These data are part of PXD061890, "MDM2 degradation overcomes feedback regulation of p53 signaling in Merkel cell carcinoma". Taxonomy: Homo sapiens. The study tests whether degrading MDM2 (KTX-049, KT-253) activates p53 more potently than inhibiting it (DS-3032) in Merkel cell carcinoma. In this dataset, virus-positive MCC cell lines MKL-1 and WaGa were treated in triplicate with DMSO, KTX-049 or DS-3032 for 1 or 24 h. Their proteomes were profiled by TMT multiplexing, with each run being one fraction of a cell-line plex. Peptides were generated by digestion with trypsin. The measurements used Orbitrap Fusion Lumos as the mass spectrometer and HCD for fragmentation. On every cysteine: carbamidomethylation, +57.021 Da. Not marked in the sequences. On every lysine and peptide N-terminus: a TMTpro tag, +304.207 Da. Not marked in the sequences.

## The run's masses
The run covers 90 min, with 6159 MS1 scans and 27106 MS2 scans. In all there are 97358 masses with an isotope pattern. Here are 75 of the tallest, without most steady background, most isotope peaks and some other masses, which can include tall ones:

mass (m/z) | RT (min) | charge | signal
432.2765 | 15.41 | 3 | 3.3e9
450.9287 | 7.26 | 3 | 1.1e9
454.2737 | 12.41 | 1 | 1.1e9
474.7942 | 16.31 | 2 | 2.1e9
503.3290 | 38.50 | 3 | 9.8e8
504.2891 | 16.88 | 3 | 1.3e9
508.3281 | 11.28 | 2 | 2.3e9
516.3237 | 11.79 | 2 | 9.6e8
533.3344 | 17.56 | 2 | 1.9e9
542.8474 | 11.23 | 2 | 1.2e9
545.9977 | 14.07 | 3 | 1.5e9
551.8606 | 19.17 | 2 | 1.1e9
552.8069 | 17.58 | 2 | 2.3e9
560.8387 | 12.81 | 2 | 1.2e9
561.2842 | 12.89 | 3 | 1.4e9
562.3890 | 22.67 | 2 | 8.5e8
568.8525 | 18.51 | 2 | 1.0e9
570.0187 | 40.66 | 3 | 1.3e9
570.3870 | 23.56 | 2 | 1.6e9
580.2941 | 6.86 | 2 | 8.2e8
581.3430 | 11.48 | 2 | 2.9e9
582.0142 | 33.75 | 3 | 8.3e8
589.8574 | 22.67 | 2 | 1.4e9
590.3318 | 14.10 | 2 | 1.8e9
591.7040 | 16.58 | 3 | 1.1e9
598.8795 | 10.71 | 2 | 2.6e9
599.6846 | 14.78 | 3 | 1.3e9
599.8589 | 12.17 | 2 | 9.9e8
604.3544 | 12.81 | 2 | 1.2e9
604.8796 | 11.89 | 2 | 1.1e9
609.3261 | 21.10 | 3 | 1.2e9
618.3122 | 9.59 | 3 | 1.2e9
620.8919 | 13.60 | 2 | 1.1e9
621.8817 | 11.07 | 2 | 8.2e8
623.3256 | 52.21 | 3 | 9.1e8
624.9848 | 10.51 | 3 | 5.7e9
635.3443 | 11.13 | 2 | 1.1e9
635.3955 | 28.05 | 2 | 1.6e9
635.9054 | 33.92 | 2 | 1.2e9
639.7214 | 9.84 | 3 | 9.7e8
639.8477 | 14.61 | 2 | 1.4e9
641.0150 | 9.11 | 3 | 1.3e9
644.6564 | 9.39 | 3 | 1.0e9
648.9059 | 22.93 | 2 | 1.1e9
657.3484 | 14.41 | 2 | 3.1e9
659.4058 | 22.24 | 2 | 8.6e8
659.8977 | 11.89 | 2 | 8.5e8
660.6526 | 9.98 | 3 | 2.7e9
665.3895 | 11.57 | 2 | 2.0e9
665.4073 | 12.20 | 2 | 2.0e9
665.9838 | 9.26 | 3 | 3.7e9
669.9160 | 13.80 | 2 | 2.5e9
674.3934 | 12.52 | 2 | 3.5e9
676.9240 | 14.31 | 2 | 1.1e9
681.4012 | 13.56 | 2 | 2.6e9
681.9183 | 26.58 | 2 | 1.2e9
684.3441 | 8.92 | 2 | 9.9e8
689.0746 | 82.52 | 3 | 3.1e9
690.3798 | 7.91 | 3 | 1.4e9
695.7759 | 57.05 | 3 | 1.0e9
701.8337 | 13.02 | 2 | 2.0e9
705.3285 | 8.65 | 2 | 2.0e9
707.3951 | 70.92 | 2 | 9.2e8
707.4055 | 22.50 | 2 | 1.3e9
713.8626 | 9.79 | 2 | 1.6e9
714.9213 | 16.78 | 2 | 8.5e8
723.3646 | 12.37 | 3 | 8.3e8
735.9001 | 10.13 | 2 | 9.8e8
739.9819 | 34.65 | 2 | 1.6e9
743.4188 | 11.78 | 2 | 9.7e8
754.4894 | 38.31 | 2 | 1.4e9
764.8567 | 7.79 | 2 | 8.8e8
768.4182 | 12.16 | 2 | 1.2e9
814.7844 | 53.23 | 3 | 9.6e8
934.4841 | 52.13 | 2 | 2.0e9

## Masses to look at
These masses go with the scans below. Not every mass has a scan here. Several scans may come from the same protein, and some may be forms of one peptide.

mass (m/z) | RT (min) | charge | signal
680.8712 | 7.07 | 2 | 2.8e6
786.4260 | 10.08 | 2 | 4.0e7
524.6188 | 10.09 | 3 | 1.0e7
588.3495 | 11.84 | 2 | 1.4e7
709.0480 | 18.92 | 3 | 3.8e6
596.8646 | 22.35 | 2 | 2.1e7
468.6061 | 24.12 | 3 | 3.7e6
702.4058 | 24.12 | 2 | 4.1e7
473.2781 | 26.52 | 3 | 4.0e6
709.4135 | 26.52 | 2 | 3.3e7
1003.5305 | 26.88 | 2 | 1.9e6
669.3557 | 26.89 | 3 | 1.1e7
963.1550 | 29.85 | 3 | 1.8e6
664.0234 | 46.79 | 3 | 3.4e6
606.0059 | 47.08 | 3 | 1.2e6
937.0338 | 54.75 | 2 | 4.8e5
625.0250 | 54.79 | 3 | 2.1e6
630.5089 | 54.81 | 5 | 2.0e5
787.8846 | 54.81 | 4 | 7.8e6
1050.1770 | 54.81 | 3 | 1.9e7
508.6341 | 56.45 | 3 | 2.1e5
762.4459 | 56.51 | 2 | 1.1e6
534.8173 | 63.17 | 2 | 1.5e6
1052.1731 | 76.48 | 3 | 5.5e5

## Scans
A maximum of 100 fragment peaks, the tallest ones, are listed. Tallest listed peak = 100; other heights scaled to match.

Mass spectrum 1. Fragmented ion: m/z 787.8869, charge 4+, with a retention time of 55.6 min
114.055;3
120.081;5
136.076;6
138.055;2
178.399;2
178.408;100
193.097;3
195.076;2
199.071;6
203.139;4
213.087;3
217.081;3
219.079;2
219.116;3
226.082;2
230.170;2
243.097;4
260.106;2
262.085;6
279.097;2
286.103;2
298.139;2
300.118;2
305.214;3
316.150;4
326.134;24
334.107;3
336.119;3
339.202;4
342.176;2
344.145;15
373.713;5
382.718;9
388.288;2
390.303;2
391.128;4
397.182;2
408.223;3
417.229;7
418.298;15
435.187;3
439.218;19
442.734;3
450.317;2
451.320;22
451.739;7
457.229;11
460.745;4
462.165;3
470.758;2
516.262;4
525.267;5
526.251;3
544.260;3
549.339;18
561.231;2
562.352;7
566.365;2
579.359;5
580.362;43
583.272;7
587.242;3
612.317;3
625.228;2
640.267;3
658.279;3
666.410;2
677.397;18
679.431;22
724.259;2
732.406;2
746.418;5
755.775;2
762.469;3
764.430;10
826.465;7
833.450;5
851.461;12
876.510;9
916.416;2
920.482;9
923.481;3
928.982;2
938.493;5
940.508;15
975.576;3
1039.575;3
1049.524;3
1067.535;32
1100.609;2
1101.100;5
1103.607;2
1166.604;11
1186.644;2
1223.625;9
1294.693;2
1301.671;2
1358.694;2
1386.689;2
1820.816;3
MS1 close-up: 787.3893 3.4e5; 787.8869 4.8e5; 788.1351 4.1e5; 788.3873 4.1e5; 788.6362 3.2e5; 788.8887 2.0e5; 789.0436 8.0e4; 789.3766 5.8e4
Ions assigned:
| m/z | ion |
|---|---|
| 120.081 | imm. F |
| 136.076 | imm. Y |
| 199.071 | internal SE-H2O |
| 217.081 | internal SE |
| 219.079 | internal AM[Oxidation] |
| 260.106 | internal MQ |
| 262.085 | internal NM[Oxidation] |
| 279.097 | internal YD |
| 298.139 | internal SEV-H2O |
| 305.214 | whole tag |
| 316.150 | internal SEV |
| 334.107 | internal DAM[Oxidation] |
| 336.119 | internal GYD |
| 390.303 | a1 |
| 391.128 | internal M[Oxidation]AGD |
| 418.298 | b1 |
| 435.187 | internal VGYD |
| 451.320 | y1 |
| 470.758 | y5++ |
| 549.339 | b2 |
| 562.352 | y2-H2O |
| 580.362 | y2 |
| 677.397 | b3 |
| 679.431 | y3 |
| 746.418 | b4-H2O |
| 762.469 | y4-CH4SO |
| 764.430 | b4 |
| 826.465 | y4 |
| 833.450 | b5-H2O |
| 851.461 | b5 |
| 876.510 | y5-CH4SO |
| 920.482 | b6-H2O |
| 923.481 | y5-NH3 |
| 938.493 | b6 |
| 940.508 | y5 |
| 975.576 | y6-CH4SO |
| 1039.575 | y6 |
| 1049.524 | b7-H2O |
| 1067.535 | b7 |
| 1166.604 | b8 |
| 1186.644 | y7 |
| 1223.625 | b9 |
| 1294.693 | y9-CH4SO |
| 1301.671 | y8 |
| 1358.694 | y9 |
| 1386.689 | b10 |
What it could be:
* IMQSSSEVGYDAM[Oxidation]AGDFVNM[Oxidation]VEK (prob. 99%)
Protein: 60 kDa heat shock protein, mitochondrial (HSPD1, P10809)

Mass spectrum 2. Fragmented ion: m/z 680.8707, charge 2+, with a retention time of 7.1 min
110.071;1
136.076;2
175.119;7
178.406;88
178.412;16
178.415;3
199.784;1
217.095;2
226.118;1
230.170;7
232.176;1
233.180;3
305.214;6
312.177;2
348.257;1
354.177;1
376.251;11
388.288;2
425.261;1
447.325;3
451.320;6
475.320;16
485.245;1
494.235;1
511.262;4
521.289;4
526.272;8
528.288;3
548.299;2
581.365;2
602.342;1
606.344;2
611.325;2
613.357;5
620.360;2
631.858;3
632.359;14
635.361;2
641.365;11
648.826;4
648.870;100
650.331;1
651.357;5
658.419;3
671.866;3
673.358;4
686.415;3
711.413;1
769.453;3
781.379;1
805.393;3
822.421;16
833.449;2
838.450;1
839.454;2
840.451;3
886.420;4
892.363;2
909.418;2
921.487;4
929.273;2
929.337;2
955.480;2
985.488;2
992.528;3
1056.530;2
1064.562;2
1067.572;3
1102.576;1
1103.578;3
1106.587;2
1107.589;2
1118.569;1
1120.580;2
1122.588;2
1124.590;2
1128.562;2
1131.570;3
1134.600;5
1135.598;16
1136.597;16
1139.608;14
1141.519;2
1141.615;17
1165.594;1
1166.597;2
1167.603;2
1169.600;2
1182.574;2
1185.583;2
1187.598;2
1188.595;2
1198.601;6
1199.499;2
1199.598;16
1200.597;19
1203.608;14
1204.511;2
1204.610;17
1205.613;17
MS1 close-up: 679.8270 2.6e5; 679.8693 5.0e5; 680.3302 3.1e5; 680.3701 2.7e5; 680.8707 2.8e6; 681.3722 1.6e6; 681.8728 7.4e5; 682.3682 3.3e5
Ions assigned:
| m/z | ion |
|---|---|
| 175.119 | y1 |
| 305.214 | whole tag |
| 348.257 | a1 |
| 376.251 | b1 |
| 447.325 | a2 |
| 475.320 | b2 |
| 511.262 | y4-NH3 |
| 528.288 | y4 |
| 611.325 | y5-CH4SO |
| 648.870 | precursor-CH4SO++ |
| 658.419 | a4 |
| 671.866 | precursor-H2O++ |
| 686.415 | b4 |
| 769.453 | b5-CH4SO |
| 822.421 | y7-CH4SO |
| 833.449 | b5 |
| 886.420 | y7 |
| 921.487 | y8-CH4SO |
| 985.488 | y8 |
| 1169.600 | b8-NH3 |
What it could be:
* AVPNM[Oxidation]PQQR (prob. 90%)
Protein: Ataxin-2 (ATXN2, Q99700)

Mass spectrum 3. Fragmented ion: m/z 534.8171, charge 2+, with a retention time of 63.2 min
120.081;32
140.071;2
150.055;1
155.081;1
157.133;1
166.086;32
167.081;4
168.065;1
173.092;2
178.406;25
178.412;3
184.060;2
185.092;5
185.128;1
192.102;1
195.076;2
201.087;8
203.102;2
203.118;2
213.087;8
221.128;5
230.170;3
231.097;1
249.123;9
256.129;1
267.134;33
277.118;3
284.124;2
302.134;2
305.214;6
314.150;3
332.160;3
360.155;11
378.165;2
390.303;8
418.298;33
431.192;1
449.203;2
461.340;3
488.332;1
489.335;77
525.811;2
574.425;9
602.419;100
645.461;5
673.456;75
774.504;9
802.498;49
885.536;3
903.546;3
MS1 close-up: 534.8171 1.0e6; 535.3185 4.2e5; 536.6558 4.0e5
Ions assigned:
| m/z | ion |
|---|---|
| 120.081 | imm. F |
| 157.133 | internal AL-CO |
| 166.086 | y1 |
| 173.092 | internal AE-CO |
| 185.128 | internal AL |
| 201.087 | internal AE |
| 203.102 | internal ET-CO |
| 213.087 | internal ET-H2O |
| 231.097 | internal ET |
| 249.123 | y2-H2O |
| 267.134 | y2 |
| 284.124 | internal AET-H2O |
| 302.134 | internal AET |
| 305.214 | whole tag |
| 378.165 | y3-H2O |
| 390.303 | a1 |
| 418.298 | b1 |
| 449.203 | y4-H2O |
| 461.340 | a2 |
| 489.335 | b2 |
| 525.811 | precursor-H2O++ |
| 574.425 | a3 |
| 602.419 | b3 |
| 645.461 | a4 |
| 673.456 | b4 |
| 774.504 | a5 |
| 802.498 | b5 |
| 885.536 | b6-H2O |
| 903.546 | b6 |
What it could be:
* LALAETF (prob. 99%)
Protein: DNA repair protein RAD50 (RAD50, Q92878)

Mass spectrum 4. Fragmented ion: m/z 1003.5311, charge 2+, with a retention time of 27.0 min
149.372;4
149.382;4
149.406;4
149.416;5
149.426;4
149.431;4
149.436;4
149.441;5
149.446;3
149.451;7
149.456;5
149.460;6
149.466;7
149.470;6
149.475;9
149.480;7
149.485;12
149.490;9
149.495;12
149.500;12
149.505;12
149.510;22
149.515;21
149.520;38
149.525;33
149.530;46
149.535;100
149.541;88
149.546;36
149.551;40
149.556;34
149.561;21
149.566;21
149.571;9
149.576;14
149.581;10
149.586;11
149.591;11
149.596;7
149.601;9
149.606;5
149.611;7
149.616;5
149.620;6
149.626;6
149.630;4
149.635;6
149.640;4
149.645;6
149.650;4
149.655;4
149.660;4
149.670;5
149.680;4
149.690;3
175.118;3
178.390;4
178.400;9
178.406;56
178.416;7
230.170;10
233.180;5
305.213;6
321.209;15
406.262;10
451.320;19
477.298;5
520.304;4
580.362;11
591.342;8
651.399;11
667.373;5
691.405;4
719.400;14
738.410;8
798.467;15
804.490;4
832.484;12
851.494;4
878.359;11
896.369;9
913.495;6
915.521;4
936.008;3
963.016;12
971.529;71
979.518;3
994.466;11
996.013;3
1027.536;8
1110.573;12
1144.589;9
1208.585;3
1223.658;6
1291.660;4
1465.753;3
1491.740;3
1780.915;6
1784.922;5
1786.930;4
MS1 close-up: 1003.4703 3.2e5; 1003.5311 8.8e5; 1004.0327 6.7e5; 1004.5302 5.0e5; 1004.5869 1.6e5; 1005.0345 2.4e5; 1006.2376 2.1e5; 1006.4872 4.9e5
Ions assigned:
| m/z | ion |
|---|---|
| 305.213 | whole tag |
| 406.262 | b1 |
| 451.320 | y1 |
| 477.298 | b2 |
| 580.362 | y2 |
| 591.342 | b3 |
| 651.399 | y3 |
| 691.405 | a4 |
| 719.400 | b4 |
| 798.467 | y4 |
| 804.490 | a5 |
| 832.484 | b5 |
| 913.495 | y5 |
| 915.521 | b6-CH4SO |
| 971.529 | precursor-CH4SO++ |
| 979.518 | b6 |
| 1027.536 | y6 |
| 1110.573 | y7-CH4SO |
| 1144.589 | b8-CH4SO |
| 1208.585 | b8 |
| 1223.658 | y8-CH4SO |
| 1291.660 | b9-CH4SO |
| 1465.753 | y10-CH4SO |
| 1491.740 | b11-CH4SO |
What it could be:
* TANQLM[Oxidation]NDFAEK (prob. 90%)
Protein: DNA repair protein RAD50 (RAD50, Q92878)

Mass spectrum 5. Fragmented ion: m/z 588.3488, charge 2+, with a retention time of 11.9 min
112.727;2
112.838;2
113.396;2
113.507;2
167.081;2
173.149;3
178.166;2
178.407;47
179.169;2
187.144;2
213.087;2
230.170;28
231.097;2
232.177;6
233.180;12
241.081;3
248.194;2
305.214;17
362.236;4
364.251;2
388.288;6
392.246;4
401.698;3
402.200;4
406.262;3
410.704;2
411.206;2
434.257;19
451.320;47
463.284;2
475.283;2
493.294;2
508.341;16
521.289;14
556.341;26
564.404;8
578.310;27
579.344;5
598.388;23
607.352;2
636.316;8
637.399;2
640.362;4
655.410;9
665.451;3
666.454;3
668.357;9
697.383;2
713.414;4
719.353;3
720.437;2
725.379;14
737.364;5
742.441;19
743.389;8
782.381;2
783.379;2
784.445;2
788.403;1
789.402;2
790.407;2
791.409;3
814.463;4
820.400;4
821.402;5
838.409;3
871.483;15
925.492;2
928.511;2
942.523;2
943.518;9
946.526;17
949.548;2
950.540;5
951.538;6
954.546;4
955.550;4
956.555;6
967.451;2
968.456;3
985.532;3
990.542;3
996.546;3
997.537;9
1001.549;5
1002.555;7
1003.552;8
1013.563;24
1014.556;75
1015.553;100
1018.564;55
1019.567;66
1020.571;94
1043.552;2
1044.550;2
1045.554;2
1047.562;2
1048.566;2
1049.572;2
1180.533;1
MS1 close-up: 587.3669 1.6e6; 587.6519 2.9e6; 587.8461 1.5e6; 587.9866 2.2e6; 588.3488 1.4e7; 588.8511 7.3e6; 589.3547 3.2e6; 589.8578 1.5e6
Ions assigned: none
What it could be: none found

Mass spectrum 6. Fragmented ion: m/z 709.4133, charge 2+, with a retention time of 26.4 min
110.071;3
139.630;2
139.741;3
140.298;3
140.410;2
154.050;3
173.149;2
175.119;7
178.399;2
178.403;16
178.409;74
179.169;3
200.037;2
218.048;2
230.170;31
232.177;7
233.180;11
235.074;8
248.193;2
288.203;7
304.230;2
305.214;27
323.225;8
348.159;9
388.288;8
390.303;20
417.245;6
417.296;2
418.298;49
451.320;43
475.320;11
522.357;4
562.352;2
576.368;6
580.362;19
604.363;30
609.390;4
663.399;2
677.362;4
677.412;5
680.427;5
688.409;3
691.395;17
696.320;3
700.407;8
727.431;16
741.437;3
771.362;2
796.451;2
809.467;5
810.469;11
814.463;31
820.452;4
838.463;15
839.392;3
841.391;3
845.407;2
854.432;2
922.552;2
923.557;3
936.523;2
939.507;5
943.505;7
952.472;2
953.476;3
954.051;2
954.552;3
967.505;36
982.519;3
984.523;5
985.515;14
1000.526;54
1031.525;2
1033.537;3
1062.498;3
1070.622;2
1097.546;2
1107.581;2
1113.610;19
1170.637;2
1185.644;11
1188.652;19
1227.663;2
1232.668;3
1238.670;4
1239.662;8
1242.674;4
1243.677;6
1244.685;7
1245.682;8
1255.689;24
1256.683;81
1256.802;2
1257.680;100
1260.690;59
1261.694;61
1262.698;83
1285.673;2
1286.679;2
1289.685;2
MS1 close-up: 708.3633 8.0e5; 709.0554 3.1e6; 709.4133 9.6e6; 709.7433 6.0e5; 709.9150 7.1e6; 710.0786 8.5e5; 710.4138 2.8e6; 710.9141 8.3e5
Ions assigned:
| m/z | ion |
|---|---|
| 305.214 | whole tag |
| 390.303 | a1 |
| 418.298 | b1 |
| 451.320 | y1 |
| 475.320 | b2 |
| 562.352 | y2-H2O |
| 576.368 | a3 |
| 580.362 | y2 |
| 604.363 | b3 |
| 663.399 | a4 |
| 691.395 | b4 |
| 700.407 | precursor-H2O++ |
| 727.431 | y3 |
| 796.451 | y4-H2O |
| 810.469 | a5 |
| 814.463 | y4 |
| 820.452 | b5-H2O |
| 838.463 | b5 |
| 939.507 | a6 |
| 943.505 | y5 |
| 967.505 | b6 |
| 982.519 | y6-H2O |
| 1000.526 | y6 |
What it could be:
* LGESFEK (prob. 99%)
Protein: ELL-associated factor 1 (EAF1, Q96JC9) (or a close relative)

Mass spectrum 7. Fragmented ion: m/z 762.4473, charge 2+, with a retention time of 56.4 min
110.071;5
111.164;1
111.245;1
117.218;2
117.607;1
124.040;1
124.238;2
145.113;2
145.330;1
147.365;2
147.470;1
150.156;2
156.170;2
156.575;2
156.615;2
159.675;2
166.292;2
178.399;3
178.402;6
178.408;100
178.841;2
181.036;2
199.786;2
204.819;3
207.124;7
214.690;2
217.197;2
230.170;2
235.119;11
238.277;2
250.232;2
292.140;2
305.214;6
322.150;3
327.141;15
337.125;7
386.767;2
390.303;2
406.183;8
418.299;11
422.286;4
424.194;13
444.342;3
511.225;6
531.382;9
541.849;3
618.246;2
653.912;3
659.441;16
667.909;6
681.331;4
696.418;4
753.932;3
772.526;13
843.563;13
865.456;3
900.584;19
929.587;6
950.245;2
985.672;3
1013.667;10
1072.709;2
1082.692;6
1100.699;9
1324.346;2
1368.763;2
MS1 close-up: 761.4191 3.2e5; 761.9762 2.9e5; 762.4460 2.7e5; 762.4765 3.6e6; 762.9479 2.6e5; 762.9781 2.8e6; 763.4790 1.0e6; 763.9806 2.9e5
Ions assigned:
| m/z | ion |
|---|---|
| 110.071 | imm. H |
| 207.124 | internal PH-CO |
| 235.119 | internal PH |
| 292.140 | internal PHG |
| 305.214 | whole tag |
| 322.150 | internal SPH |
| 327.141 | y3 |
| 390.303 | a1 |
| 406.183 | y4-H2O |
| 418.299 | b1 |
| 424.194 | y4 |
| 511.225 | y5 |
| 531.382 | b2 |
| 659.441 | b3 |
| 667.909 | b10++ |
| 681.331 | y7 |
| 696.418 | b11++ |
| 753.932 | precursor-NH3++ |
| 772.526 | b4 |
| 843.563 | b5 |
| 865.456 | y9 |
| 900.584 | b6 |
| 985.672 | a7 |
| 1013.667 | b7 |
| 1072.709 | a8 |
| 1082.692 | b8-H2O |
| 1100.699 | b8 |
What it could be:
* LLQIAGISPHGN (prob. 99%)
Protein: ATP-dependent clpX-like chaperone, mitochondrial (CLPX, O76031)

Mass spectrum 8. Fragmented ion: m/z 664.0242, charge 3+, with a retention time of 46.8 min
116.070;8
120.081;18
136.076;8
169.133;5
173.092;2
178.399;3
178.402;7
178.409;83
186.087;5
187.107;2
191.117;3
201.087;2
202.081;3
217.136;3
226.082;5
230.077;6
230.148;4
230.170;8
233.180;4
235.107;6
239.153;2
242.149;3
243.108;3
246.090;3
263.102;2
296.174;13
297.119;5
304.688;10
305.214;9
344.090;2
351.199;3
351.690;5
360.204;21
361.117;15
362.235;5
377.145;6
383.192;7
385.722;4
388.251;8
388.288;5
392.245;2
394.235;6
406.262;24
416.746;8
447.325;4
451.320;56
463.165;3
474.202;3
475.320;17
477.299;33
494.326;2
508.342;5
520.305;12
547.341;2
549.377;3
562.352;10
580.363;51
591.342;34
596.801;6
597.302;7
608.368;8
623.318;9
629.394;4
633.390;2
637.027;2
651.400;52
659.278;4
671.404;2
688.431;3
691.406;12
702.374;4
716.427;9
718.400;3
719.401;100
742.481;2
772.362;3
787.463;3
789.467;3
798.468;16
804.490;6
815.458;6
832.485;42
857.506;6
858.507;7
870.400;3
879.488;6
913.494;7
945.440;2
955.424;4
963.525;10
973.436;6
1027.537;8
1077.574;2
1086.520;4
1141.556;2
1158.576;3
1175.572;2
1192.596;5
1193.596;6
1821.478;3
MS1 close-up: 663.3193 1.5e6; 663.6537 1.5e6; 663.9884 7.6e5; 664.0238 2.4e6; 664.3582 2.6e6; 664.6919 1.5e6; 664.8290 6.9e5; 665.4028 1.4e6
Relative to scan 4, the neutral mass is about 16.00 Da lighter. Recurring here: that scan's b4, b5, y1, y2, y3, y4, y5 and y6. Moved by the same mass: scan 4's b6 to 963.525, b8 to 1192.596.
Ions assigned:
| m/z | ion |
|---|---|
| 120.081 | imm. F |
| 173.092 | internal AE-CO |
| 186.087 | internal AN |
| 201.087 | internal AE |
| 202.081 | internal ND-CO |
| 230.077 | internal ND |
| 235.107 | internal DF-CO |
| 242.149 | internal QL |
| 243.108 | internal NQ |
| 246.090 | internal MN |
| 263.102 | internal DF |
| 305.214 | whole tag |
| 361.117 | internal MND |
| 377.145 | internal NDF |
| 406.262 | b1 |
| 451.320 | y1 |
| 474.202 | internal LMND |
| 477.299 | b2 |
| 562.352 | y2-H2O |
| 580.363 | y2 |
| 591.342 | b3 |
| 633.390 | y3-H2O |
| 651.400 | y3 |
| 691.406 | a4 |
| 702.374 | b4-NH3 |
| 719.401 | b4 |
| 798.468 | y4 |
| 804.490 | a5 |
| 815.458 | b5-NH3 |
| 832.485 | b5 |
| 913.494 | y5 |
| 963.525 | b6 |
| 1027.537 | y6 |
| 1077.574 | b7 |
| 1141.556 | y7-NH3 |
| 1158.576 | y7 |
| 1175.572 | b8-NH3 |
| 1192.596 | b8 |
| 1193.596 | b8 13C |
What it could be:
* TANQLMNDFAEK (prob. 99%)
Protein: DNA repair protein RAD50 (RAD50, Q92878)

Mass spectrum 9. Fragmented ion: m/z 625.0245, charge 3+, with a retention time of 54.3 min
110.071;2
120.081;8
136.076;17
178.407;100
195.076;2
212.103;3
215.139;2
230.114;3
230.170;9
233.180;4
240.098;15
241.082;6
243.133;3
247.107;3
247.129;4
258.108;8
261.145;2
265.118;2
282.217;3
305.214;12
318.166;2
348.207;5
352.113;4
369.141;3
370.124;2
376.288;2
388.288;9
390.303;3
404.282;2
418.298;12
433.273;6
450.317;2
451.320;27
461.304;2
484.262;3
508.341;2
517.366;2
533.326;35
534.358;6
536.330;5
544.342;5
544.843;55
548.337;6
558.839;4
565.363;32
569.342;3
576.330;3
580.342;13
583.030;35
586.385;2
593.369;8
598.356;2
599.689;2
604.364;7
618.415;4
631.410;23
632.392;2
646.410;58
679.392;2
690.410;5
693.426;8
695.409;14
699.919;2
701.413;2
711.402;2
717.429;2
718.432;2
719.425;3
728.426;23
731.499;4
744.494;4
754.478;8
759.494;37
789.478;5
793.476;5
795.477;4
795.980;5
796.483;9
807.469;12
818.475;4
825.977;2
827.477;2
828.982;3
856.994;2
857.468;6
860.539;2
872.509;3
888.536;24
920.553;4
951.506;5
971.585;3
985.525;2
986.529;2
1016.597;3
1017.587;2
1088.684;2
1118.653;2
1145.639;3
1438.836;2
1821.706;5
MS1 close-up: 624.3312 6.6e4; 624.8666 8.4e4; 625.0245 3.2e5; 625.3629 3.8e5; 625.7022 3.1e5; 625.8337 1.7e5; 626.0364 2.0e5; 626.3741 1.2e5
Ions assigned:
| m/z | ion |
|---|---|
| 136.076 | imm. Y |
| 305.214 | whole tag |
| 390.303 | a1 |
| 418.298 | b1 |
| 451.320 | y1 |
| 484.262 | y5-H2O++ |
| 533.326 | b2 |
| 548.337 | y2-NH3 |
| 565.363 | y2 |
| 618.415 | a3 |
| 646.410 | b3 |
| 711.402 | y3-NH3 |
| 728.426 | y3 |
| 731.499 | a4 |
| 759.494 | b4 |
| 857.468 | y4 |
| 860.539 | a5 |
| 888.536 | b5 |
| 985.525 | y5 |
| 986.529 | y5 13C |
| 1016.597 | b6 |
| 1145.639 | b7 |
What it could be:
* LDLLEQEYNK (prob. 99%)
Protein: Centrosomal protein of 57 kDa (CEP57, Q86XR8)

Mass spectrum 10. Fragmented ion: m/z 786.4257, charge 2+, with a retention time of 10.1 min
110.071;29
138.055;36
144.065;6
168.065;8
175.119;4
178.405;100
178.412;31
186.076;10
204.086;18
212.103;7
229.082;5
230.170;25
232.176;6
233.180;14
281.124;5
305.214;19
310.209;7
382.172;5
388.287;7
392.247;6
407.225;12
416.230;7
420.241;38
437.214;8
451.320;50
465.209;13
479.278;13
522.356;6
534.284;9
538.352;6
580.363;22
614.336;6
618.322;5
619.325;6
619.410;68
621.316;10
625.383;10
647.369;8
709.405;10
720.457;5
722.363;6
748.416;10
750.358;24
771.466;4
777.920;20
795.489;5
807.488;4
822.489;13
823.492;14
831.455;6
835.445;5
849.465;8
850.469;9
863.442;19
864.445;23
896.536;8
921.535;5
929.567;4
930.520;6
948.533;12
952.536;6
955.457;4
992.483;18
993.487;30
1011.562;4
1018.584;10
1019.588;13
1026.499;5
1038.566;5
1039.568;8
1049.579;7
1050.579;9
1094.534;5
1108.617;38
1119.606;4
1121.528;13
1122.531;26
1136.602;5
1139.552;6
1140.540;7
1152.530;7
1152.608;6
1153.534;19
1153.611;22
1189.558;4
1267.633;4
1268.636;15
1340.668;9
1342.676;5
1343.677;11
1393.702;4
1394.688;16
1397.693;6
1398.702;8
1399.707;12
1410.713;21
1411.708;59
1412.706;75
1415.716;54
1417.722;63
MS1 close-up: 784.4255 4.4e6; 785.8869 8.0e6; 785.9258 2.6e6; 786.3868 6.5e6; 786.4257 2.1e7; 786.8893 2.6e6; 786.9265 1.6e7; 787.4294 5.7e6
Ions assigned:
| m/z | ion |
|---|---|
| 305.214 | whole tag |
| 392.247 | a1 |
| 420.241 | b1 |
| 451.320 | y1 |
| 534.284 | b2 |
| 580.363 | y2 |
| 621.316 | b3 |
| 709.405 | y3 |
| 722.363 | a4 |
| 750.358 | b4 |
| 822.489 | y4 |
| 835.445 | a5 |
| 863.442 | b5 |
| 992.483 | b6 |
| 1038.566 | y6 |
| 1121.528 | b7 |
| 1152.608 | y7 |
What it could be:
* DNSELEEK (prob. 99%)
Protein: DNA repair protein RAD50 (RAD50, Q92878)

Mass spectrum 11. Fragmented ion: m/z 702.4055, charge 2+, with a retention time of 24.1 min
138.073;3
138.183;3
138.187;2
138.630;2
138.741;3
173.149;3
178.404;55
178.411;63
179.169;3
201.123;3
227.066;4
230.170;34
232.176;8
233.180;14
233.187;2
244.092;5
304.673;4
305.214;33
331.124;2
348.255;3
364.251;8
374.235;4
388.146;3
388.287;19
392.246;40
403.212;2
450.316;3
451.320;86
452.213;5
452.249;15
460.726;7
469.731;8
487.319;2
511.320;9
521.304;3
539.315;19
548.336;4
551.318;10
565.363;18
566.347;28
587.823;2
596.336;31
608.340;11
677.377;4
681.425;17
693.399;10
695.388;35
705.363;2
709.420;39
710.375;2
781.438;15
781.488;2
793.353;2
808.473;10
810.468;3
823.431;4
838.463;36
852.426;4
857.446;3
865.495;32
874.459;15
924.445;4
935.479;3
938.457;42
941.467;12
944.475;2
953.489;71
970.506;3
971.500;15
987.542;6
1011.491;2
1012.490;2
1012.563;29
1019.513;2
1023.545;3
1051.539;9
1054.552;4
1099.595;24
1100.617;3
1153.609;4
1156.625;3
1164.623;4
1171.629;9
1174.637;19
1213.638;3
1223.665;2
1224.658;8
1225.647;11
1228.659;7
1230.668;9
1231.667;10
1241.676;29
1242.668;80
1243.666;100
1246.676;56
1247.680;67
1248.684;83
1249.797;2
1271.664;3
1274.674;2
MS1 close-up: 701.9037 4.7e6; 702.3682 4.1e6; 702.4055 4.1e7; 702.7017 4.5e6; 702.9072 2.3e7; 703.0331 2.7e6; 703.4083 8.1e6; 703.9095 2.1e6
Ions assigned:
| m/z | ion |
|---|---|
| 305.214 | whole tag |
| 364.251 | a1 |
| 392.246 | b1 |
| 451.320 | y1 |
| 511.320 | a2 |
| 521.304 | b2-H2O |
| 539.315 | b2 |
| 548.336 | y2-H2O |
| 566.347 | y2 |
| 596.336 | b3 |
| 677.377 | y3-H2O |
| 681.425 | a4 |
| 693.399 | precursor-H2O++ |
| 695.388 | y3 |
| 709.420 | b4 |
| 808.473 | y4 |
| 810.468 | a5 |
| 838.463 | b5 |
| 865.495 | y5 |
| 935.479 | b6-H2O |
| 953.489 | b6 |
| 1012.563 | y6 |
What it could be:
* SFGIEDK (prob. 99%)
Protein: DNA repair protein RAD50 (RAD50, Q92878)

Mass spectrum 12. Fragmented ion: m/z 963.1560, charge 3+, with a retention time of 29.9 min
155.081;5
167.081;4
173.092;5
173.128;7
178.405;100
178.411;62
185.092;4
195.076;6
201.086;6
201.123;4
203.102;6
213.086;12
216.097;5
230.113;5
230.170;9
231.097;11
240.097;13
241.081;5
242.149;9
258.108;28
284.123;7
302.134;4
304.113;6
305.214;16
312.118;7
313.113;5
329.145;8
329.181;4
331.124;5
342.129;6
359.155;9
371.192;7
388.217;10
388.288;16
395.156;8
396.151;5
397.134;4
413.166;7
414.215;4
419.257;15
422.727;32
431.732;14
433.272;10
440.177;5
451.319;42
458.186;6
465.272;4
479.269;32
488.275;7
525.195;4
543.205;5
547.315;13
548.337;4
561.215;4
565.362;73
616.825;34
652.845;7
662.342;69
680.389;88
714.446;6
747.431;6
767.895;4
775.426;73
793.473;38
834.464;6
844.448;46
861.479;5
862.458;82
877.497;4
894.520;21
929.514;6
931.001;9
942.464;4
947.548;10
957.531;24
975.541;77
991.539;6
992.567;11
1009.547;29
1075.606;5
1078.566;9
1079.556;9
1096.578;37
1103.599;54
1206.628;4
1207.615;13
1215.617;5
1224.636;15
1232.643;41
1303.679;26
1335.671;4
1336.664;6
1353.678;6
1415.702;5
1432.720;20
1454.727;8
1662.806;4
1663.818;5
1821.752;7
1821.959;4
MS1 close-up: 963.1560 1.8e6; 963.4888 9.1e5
Ions assigned:
| m/z | ion |
|---|---|
| 173.092 | internal EA-CO |
| 173.128 | internal LS-CO |
| 201.086 | internal EA |
| 201.123 | internal LS |
| 203.102 | internal ET-CO |
| 213.086 | internal ET-H2O |
| 216.097 | internal QS |
| 230.113 | internal QE-CO |
| 231.097 | internal ET |
| 240.097 | internal QE-H2O |
| 242.149 | internal LQ |
| 258.108 | internal QE |
| 284.123 | internal AET-H2O |
| 302.134 | internal AET |
| 304.113 | internal SDT |
| 305.214 | whole tag |
| 313.113 | internal QSD-H2O |
| 329.145 | internal QEA |
| 329.181 | internal SLQ |
| 331.124 | internal QSD |
| 359.155 | internal TEQ |
| 371.192 | internal LQE |
| 419.257 | b1 |
| 451.319 | y1 |
| 458.186 | internal QEAE |
| 547.315 | b2 |
| 548.337 | y2-NH3 |
| 565.362 | y2 |
| 662.342 | b3 |
| 680.389 | y3 |
| 747.431 | a4 |
| 775.426 | b4 |
| 793.473 | y4 |
| 834.464 | a5 |
| 844.448 | b5-H2O |
| 862.458 | b5 |
| 877.497 | y5-NH3 |
| 894.520 | y5 |
| 947.548 | a6 |
| 957.531 | b6-H2O |
| 975.541 | b6 |
| 991.539 | y6-H2O |
| 1009.547 | y6 |
| 1075.606 | a7 |
| 1078.566 | y7-H2O |
| 1079.556 | y7-NH3 |
| 1096.578 | y7 |
| 1103.599 | b7 |
| 1206.628 | y8-H2O |
| 1207.615 | y8-NH3 |
| 1215.617 | b8-NH3 |
| 1224.636 | y8 |
| 1232.643 | b8 |
| 1303.679 | b9 |
| 1335.671 | y9-H2O |
| 1336.664 | y9-NH3 |
| 1353.678 | y9 |
| 1415.702 | b10-NH3 |
| 1432.720 | b10 |
| 1454.727 | y10 |
| 1662.806 | b12 |
| 1663.818 | b12 13C |
What it could be:
* NQDLSLQEAETEQSDTLDNK with an M+1 precursor (prob. 99%)
Protein: Rho GTPase-activating protein 21 (ARHGAP21, Q5T5U3)

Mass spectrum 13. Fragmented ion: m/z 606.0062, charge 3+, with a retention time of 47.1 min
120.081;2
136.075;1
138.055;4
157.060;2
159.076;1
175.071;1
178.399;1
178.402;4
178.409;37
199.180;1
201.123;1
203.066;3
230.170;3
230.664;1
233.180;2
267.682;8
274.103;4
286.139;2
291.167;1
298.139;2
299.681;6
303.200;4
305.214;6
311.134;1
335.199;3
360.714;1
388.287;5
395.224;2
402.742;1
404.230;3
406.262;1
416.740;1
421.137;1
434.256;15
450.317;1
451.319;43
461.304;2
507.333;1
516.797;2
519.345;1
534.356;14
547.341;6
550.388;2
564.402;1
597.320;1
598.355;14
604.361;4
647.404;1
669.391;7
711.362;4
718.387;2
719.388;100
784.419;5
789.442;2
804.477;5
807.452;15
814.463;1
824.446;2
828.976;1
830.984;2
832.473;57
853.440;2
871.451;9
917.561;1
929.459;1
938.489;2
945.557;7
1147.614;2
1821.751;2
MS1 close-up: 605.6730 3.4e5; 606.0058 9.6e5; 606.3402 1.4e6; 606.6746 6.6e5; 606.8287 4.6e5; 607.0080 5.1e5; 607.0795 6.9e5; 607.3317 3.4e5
Ions assigned:
| m/z | ion |
|---|---|
| 175.071 | internal SD-CO |
| 201.123 | internal IS |
| 203.066 | internal SD |
| 267.682 | y2-CH4SO++ |
| 274.103 | internal SDA |
| 286.139 | internal IGN[Deamidated] |
| 291.167 | y2-NH3++ |
| 299.681 | y2++ |
| 303.200 | y3-CH4SO++ |
| 305.214 | whole tag |
| 335.199 | y3++ |
| 406.262 | a1 |
| 421.137 | internal SDAM[Oxidation] |
| 434.256 | b1 |
| 451.319 | y1 |
| 519.345 | a2 |
| 534.356 | y2-CH4SO |
| 547.341 | b2 |
| 598.355 | y2 |
| 604.361 | b3 |
| 669.391 | y3 |
| 719.388 | b4 |
| 784.419 | y4 |
| 804.477 | a5 |
| 807.452 | y5-CH4SO |
| 814.463 | b5-H2O |
| 832.473 | b5 |
| 853.440 | y5-H2O |
| 871.451 | y5 |
| 917.561 | a6 |
| 945.557 | b6 |
| 1147.614 | b8 |
What it could be:
* EIGN[Deamidated]IISDAM[Oxidation]K (prob. 99%)
Protein: 60 kDa heat shock protein, mitochondrial (HSPD1, P10809)

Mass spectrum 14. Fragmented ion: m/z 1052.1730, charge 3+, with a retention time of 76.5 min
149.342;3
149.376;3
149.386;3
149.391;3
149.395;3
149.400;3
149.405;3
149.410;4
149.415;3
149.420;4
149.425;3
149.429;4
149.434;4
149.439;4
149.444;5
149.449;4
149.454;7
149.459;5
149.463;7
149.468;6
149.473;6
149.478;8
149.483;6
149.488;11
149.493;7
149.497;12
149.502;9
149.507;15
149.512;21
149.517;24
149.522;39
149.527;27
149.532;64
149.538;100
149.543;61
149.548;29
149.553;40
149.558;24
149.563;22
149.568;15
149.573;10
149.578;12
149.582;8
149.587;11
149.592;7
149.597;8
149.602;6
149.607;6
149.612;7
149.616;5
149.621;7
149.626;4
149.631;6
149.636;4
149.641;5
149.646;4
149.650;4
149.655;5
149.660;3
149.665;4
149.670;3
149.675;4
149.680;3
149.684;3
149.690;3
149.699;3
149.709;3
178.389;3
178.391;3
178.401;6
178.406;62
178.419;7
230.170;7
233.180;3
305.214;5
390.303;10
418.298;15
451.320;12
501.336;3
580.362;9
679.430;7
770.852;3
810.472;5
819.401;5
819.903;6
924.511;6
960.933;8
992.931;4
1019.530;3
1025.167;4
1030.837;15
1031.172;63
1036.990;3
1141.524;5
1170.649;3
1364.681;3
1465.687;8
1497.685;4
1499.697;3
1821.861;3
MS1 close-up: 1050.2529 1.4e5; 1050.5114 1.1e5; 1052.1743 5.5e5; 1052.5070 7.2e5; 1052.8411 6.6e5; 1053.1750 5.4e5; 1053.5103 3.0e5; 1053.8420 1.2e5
Ions assigned:
| m/z | ion |
|---|---|
| 305.214 | whole tag |
| 390.303 | a1 |
| 418.298 | b1 |
| 451.320 | y1 |
| 501.336 | b2-CH4SO |
| 580.362 | y2 |
| 679.430 | y3 |
| 810.472 | y4 |
| 819.401 | y12++ |
| 819.903 | y12++ 13C |
| 924.511 | y5 |
| 1019.530 | b7-CH4SO |
| 1030.837 | precursor-CH4SO+++ |
| 1170.649 | y7 |
| 1364.681 | y9 |
| 1499.697 | b11-H2O |
What it could be:
* IM[Oxidation]QSSSEVGYDAMAGDFVNMVEK and a sodium ion in place of a proton (+21.982 Da), position not fixed by the fragments (prob. 30%)
* IMQSSSEVGYDAM[Oxidation]AGDFVNMVEK, carrying a sodium ion in place of a proton (+21.982 Da) at an undetermined site (prob. 5%)
Localization is not certain.
Protein: 60 kDa heat shock protein, mitochondrial (HSPD1, P10809), if the peptide is right

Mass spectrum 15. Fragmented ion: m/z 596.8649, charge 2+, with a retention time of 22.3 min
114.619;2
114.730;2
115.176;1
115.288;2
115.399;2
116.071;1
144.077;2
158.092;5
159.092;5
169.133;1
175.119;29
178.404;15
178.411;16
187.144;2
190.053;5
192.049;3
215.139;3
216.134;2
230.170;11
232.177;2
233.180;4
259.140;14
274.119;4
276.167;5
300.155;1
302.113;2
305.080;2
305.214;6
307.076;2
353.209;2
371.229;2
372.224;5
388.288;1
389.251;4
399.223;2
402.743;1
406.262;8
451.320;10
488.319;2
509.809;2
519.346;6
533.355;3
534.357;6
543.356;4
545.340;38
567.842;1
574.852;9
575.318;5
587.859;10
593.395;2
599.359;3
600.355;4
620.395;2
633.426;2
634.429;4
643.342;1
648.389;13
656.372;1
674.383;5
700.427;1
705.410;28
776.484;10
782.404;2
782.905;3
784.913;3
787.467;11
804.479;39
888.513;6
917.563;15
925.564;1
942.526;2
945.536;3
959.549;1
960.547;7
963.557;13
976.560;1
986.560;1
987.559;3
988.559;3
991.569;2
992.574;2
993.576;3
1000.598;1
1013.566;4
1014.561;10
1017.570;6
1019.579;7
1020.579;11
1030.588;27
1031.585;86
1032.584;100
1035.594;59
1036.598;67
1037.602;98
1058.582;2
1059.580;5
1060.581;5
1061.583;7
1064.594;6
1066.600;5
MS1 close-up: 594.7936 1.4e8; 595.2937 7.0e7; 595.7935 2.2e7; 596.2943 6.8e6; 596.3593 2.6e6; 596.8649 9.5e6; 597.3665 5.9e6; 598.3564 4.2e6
Ions assigned:
| m/z | ion |
|---|---|
| 158.092 | y1-NH3 |
| 175.119 | y1 |
| 259.140 | y2-NH3 |
| 276.167 | y2 |
| 300.155 | internal LEG |
| 305.214 | whole tag |
| 371.229 | internal GVIT |
| 372.224 | y3-NH3 |
| 389.251 | y3 |
| 399.223 | internal LEGV |
| 406.262 | b1 |
| 488.319 | y4 |
| 519.346 | b2 |
| 545.340 | y5 |
| 587.859 | precursor-H2O++ |
| 620.395 | a3 |
| 648.389 | b3 |
| 656.372 | y6-H2O |
| 674.383 | y6 |
| 705.410 | b4 |
| 776.484 | a5 |
| 787.467 | y7 |
| 804.479 | b5 |
| 917.563 | b6 |
| 1000.598 | b7-H2O |
What it could be:
* TLEGVITR (prob. 99%)
Protein: DNA repair protein RAD50 (RAD50, Q92878)

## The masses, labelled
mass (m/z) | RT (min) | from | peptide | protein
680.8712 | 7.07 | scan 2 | AVPNM[Oxidation]PQQR | ATXN2
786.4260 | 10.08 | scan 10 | DNSELEEK | RAD50
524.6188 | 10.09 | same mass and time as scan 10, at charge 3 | DNSELEEK | RAD50
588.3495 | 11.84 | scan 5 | not assigned | -
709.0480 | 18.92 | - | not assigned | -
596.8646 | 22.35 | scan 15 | TLEGVITR | RAD50
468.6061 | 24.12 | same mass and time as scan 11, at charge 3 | SFGIEDK | RAD50
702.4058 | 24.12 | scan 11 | SFGIEDK | RAD50
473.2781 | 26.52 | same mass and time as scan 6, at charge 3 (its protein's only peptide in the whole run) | LGESFEK | EAF1 (or a close relative) (rests on one peptide)
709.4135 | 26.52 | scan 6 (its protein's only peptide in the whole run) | LGESFEK | EAF1 (or a close relative) (rests on one peptide)
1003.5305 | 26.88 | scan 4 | TANQLM[Oxidation]NDFAEK | RAD50
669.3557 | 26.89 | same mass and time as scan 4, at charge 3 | TANQLM[Oxidation]NDFAEK | RAD50
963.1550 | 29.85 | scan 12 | NQDLSLQEAETEQSDTLDNK with an M+1 precursor | ARHGAP21
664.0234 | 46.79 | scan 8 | TANQLMNDFAEK | RAD50
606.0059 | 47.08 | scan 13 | EIGN[Deamidated]IISDAM[Oxidation]K | HSPD1
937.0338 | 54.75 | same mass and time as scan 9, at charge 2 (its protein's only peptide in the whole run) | LDLLEQEYNK | CEP57 (rests on one peptide)
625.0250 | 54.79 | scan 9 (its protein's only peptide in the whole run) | LDLLEQEYNK | CEP57 (rests on one peptide)
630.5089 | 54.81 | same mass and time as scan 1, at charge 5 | IMQSSSEVGYDAM[Oxidation]AGDFVNM[Oxidation]VEK | HSPD1
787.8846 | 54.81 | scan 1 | IMQSSSEVGYDAM[Oxidation]AGDFVNM[Oxidation]VEK | HSPD1
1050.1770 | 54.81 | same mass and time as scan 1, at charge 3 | IMQSSSEVGYDAM[Oxidation]AGDFVNM[Oxidation]VEK | HSPD1
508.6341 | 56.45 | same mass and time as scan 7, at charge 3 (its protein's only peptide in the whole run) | LLQIAGISPHGN | CLPX (rests on one peptide)
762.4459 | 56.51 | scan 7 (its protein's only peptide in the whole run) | LLQIAGISPHGN | CLPX (rests on one peptide)
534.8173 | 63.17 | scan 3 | LALAETF | RAD50
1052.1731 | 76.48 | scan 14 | IM[Oxidation]QSSSEVGYDAMAGDFVNMVEK with a sodium ion in place of a proton (+21.982 Da) (unlocalised) (only a guess) | HSPD1, if the peptide is right

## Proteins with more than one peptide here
- Scans 1 and 13: 2 peptides of 60 kDa heat shock protein, mitochondrial (HSPD1, P10809). These scans cover residues 181-191 and 494-516 of its 573 residues. Scan 14 may belong here too.
- Scans 3, 4, 8, 10, 11 and 15: 5 peptides of DNA repair protein RAD50 (RAD50, Q92878). These scans cover residues 14-20, 113-120, 285-292, 410-421 and 1215-1221 of its 1312 residues.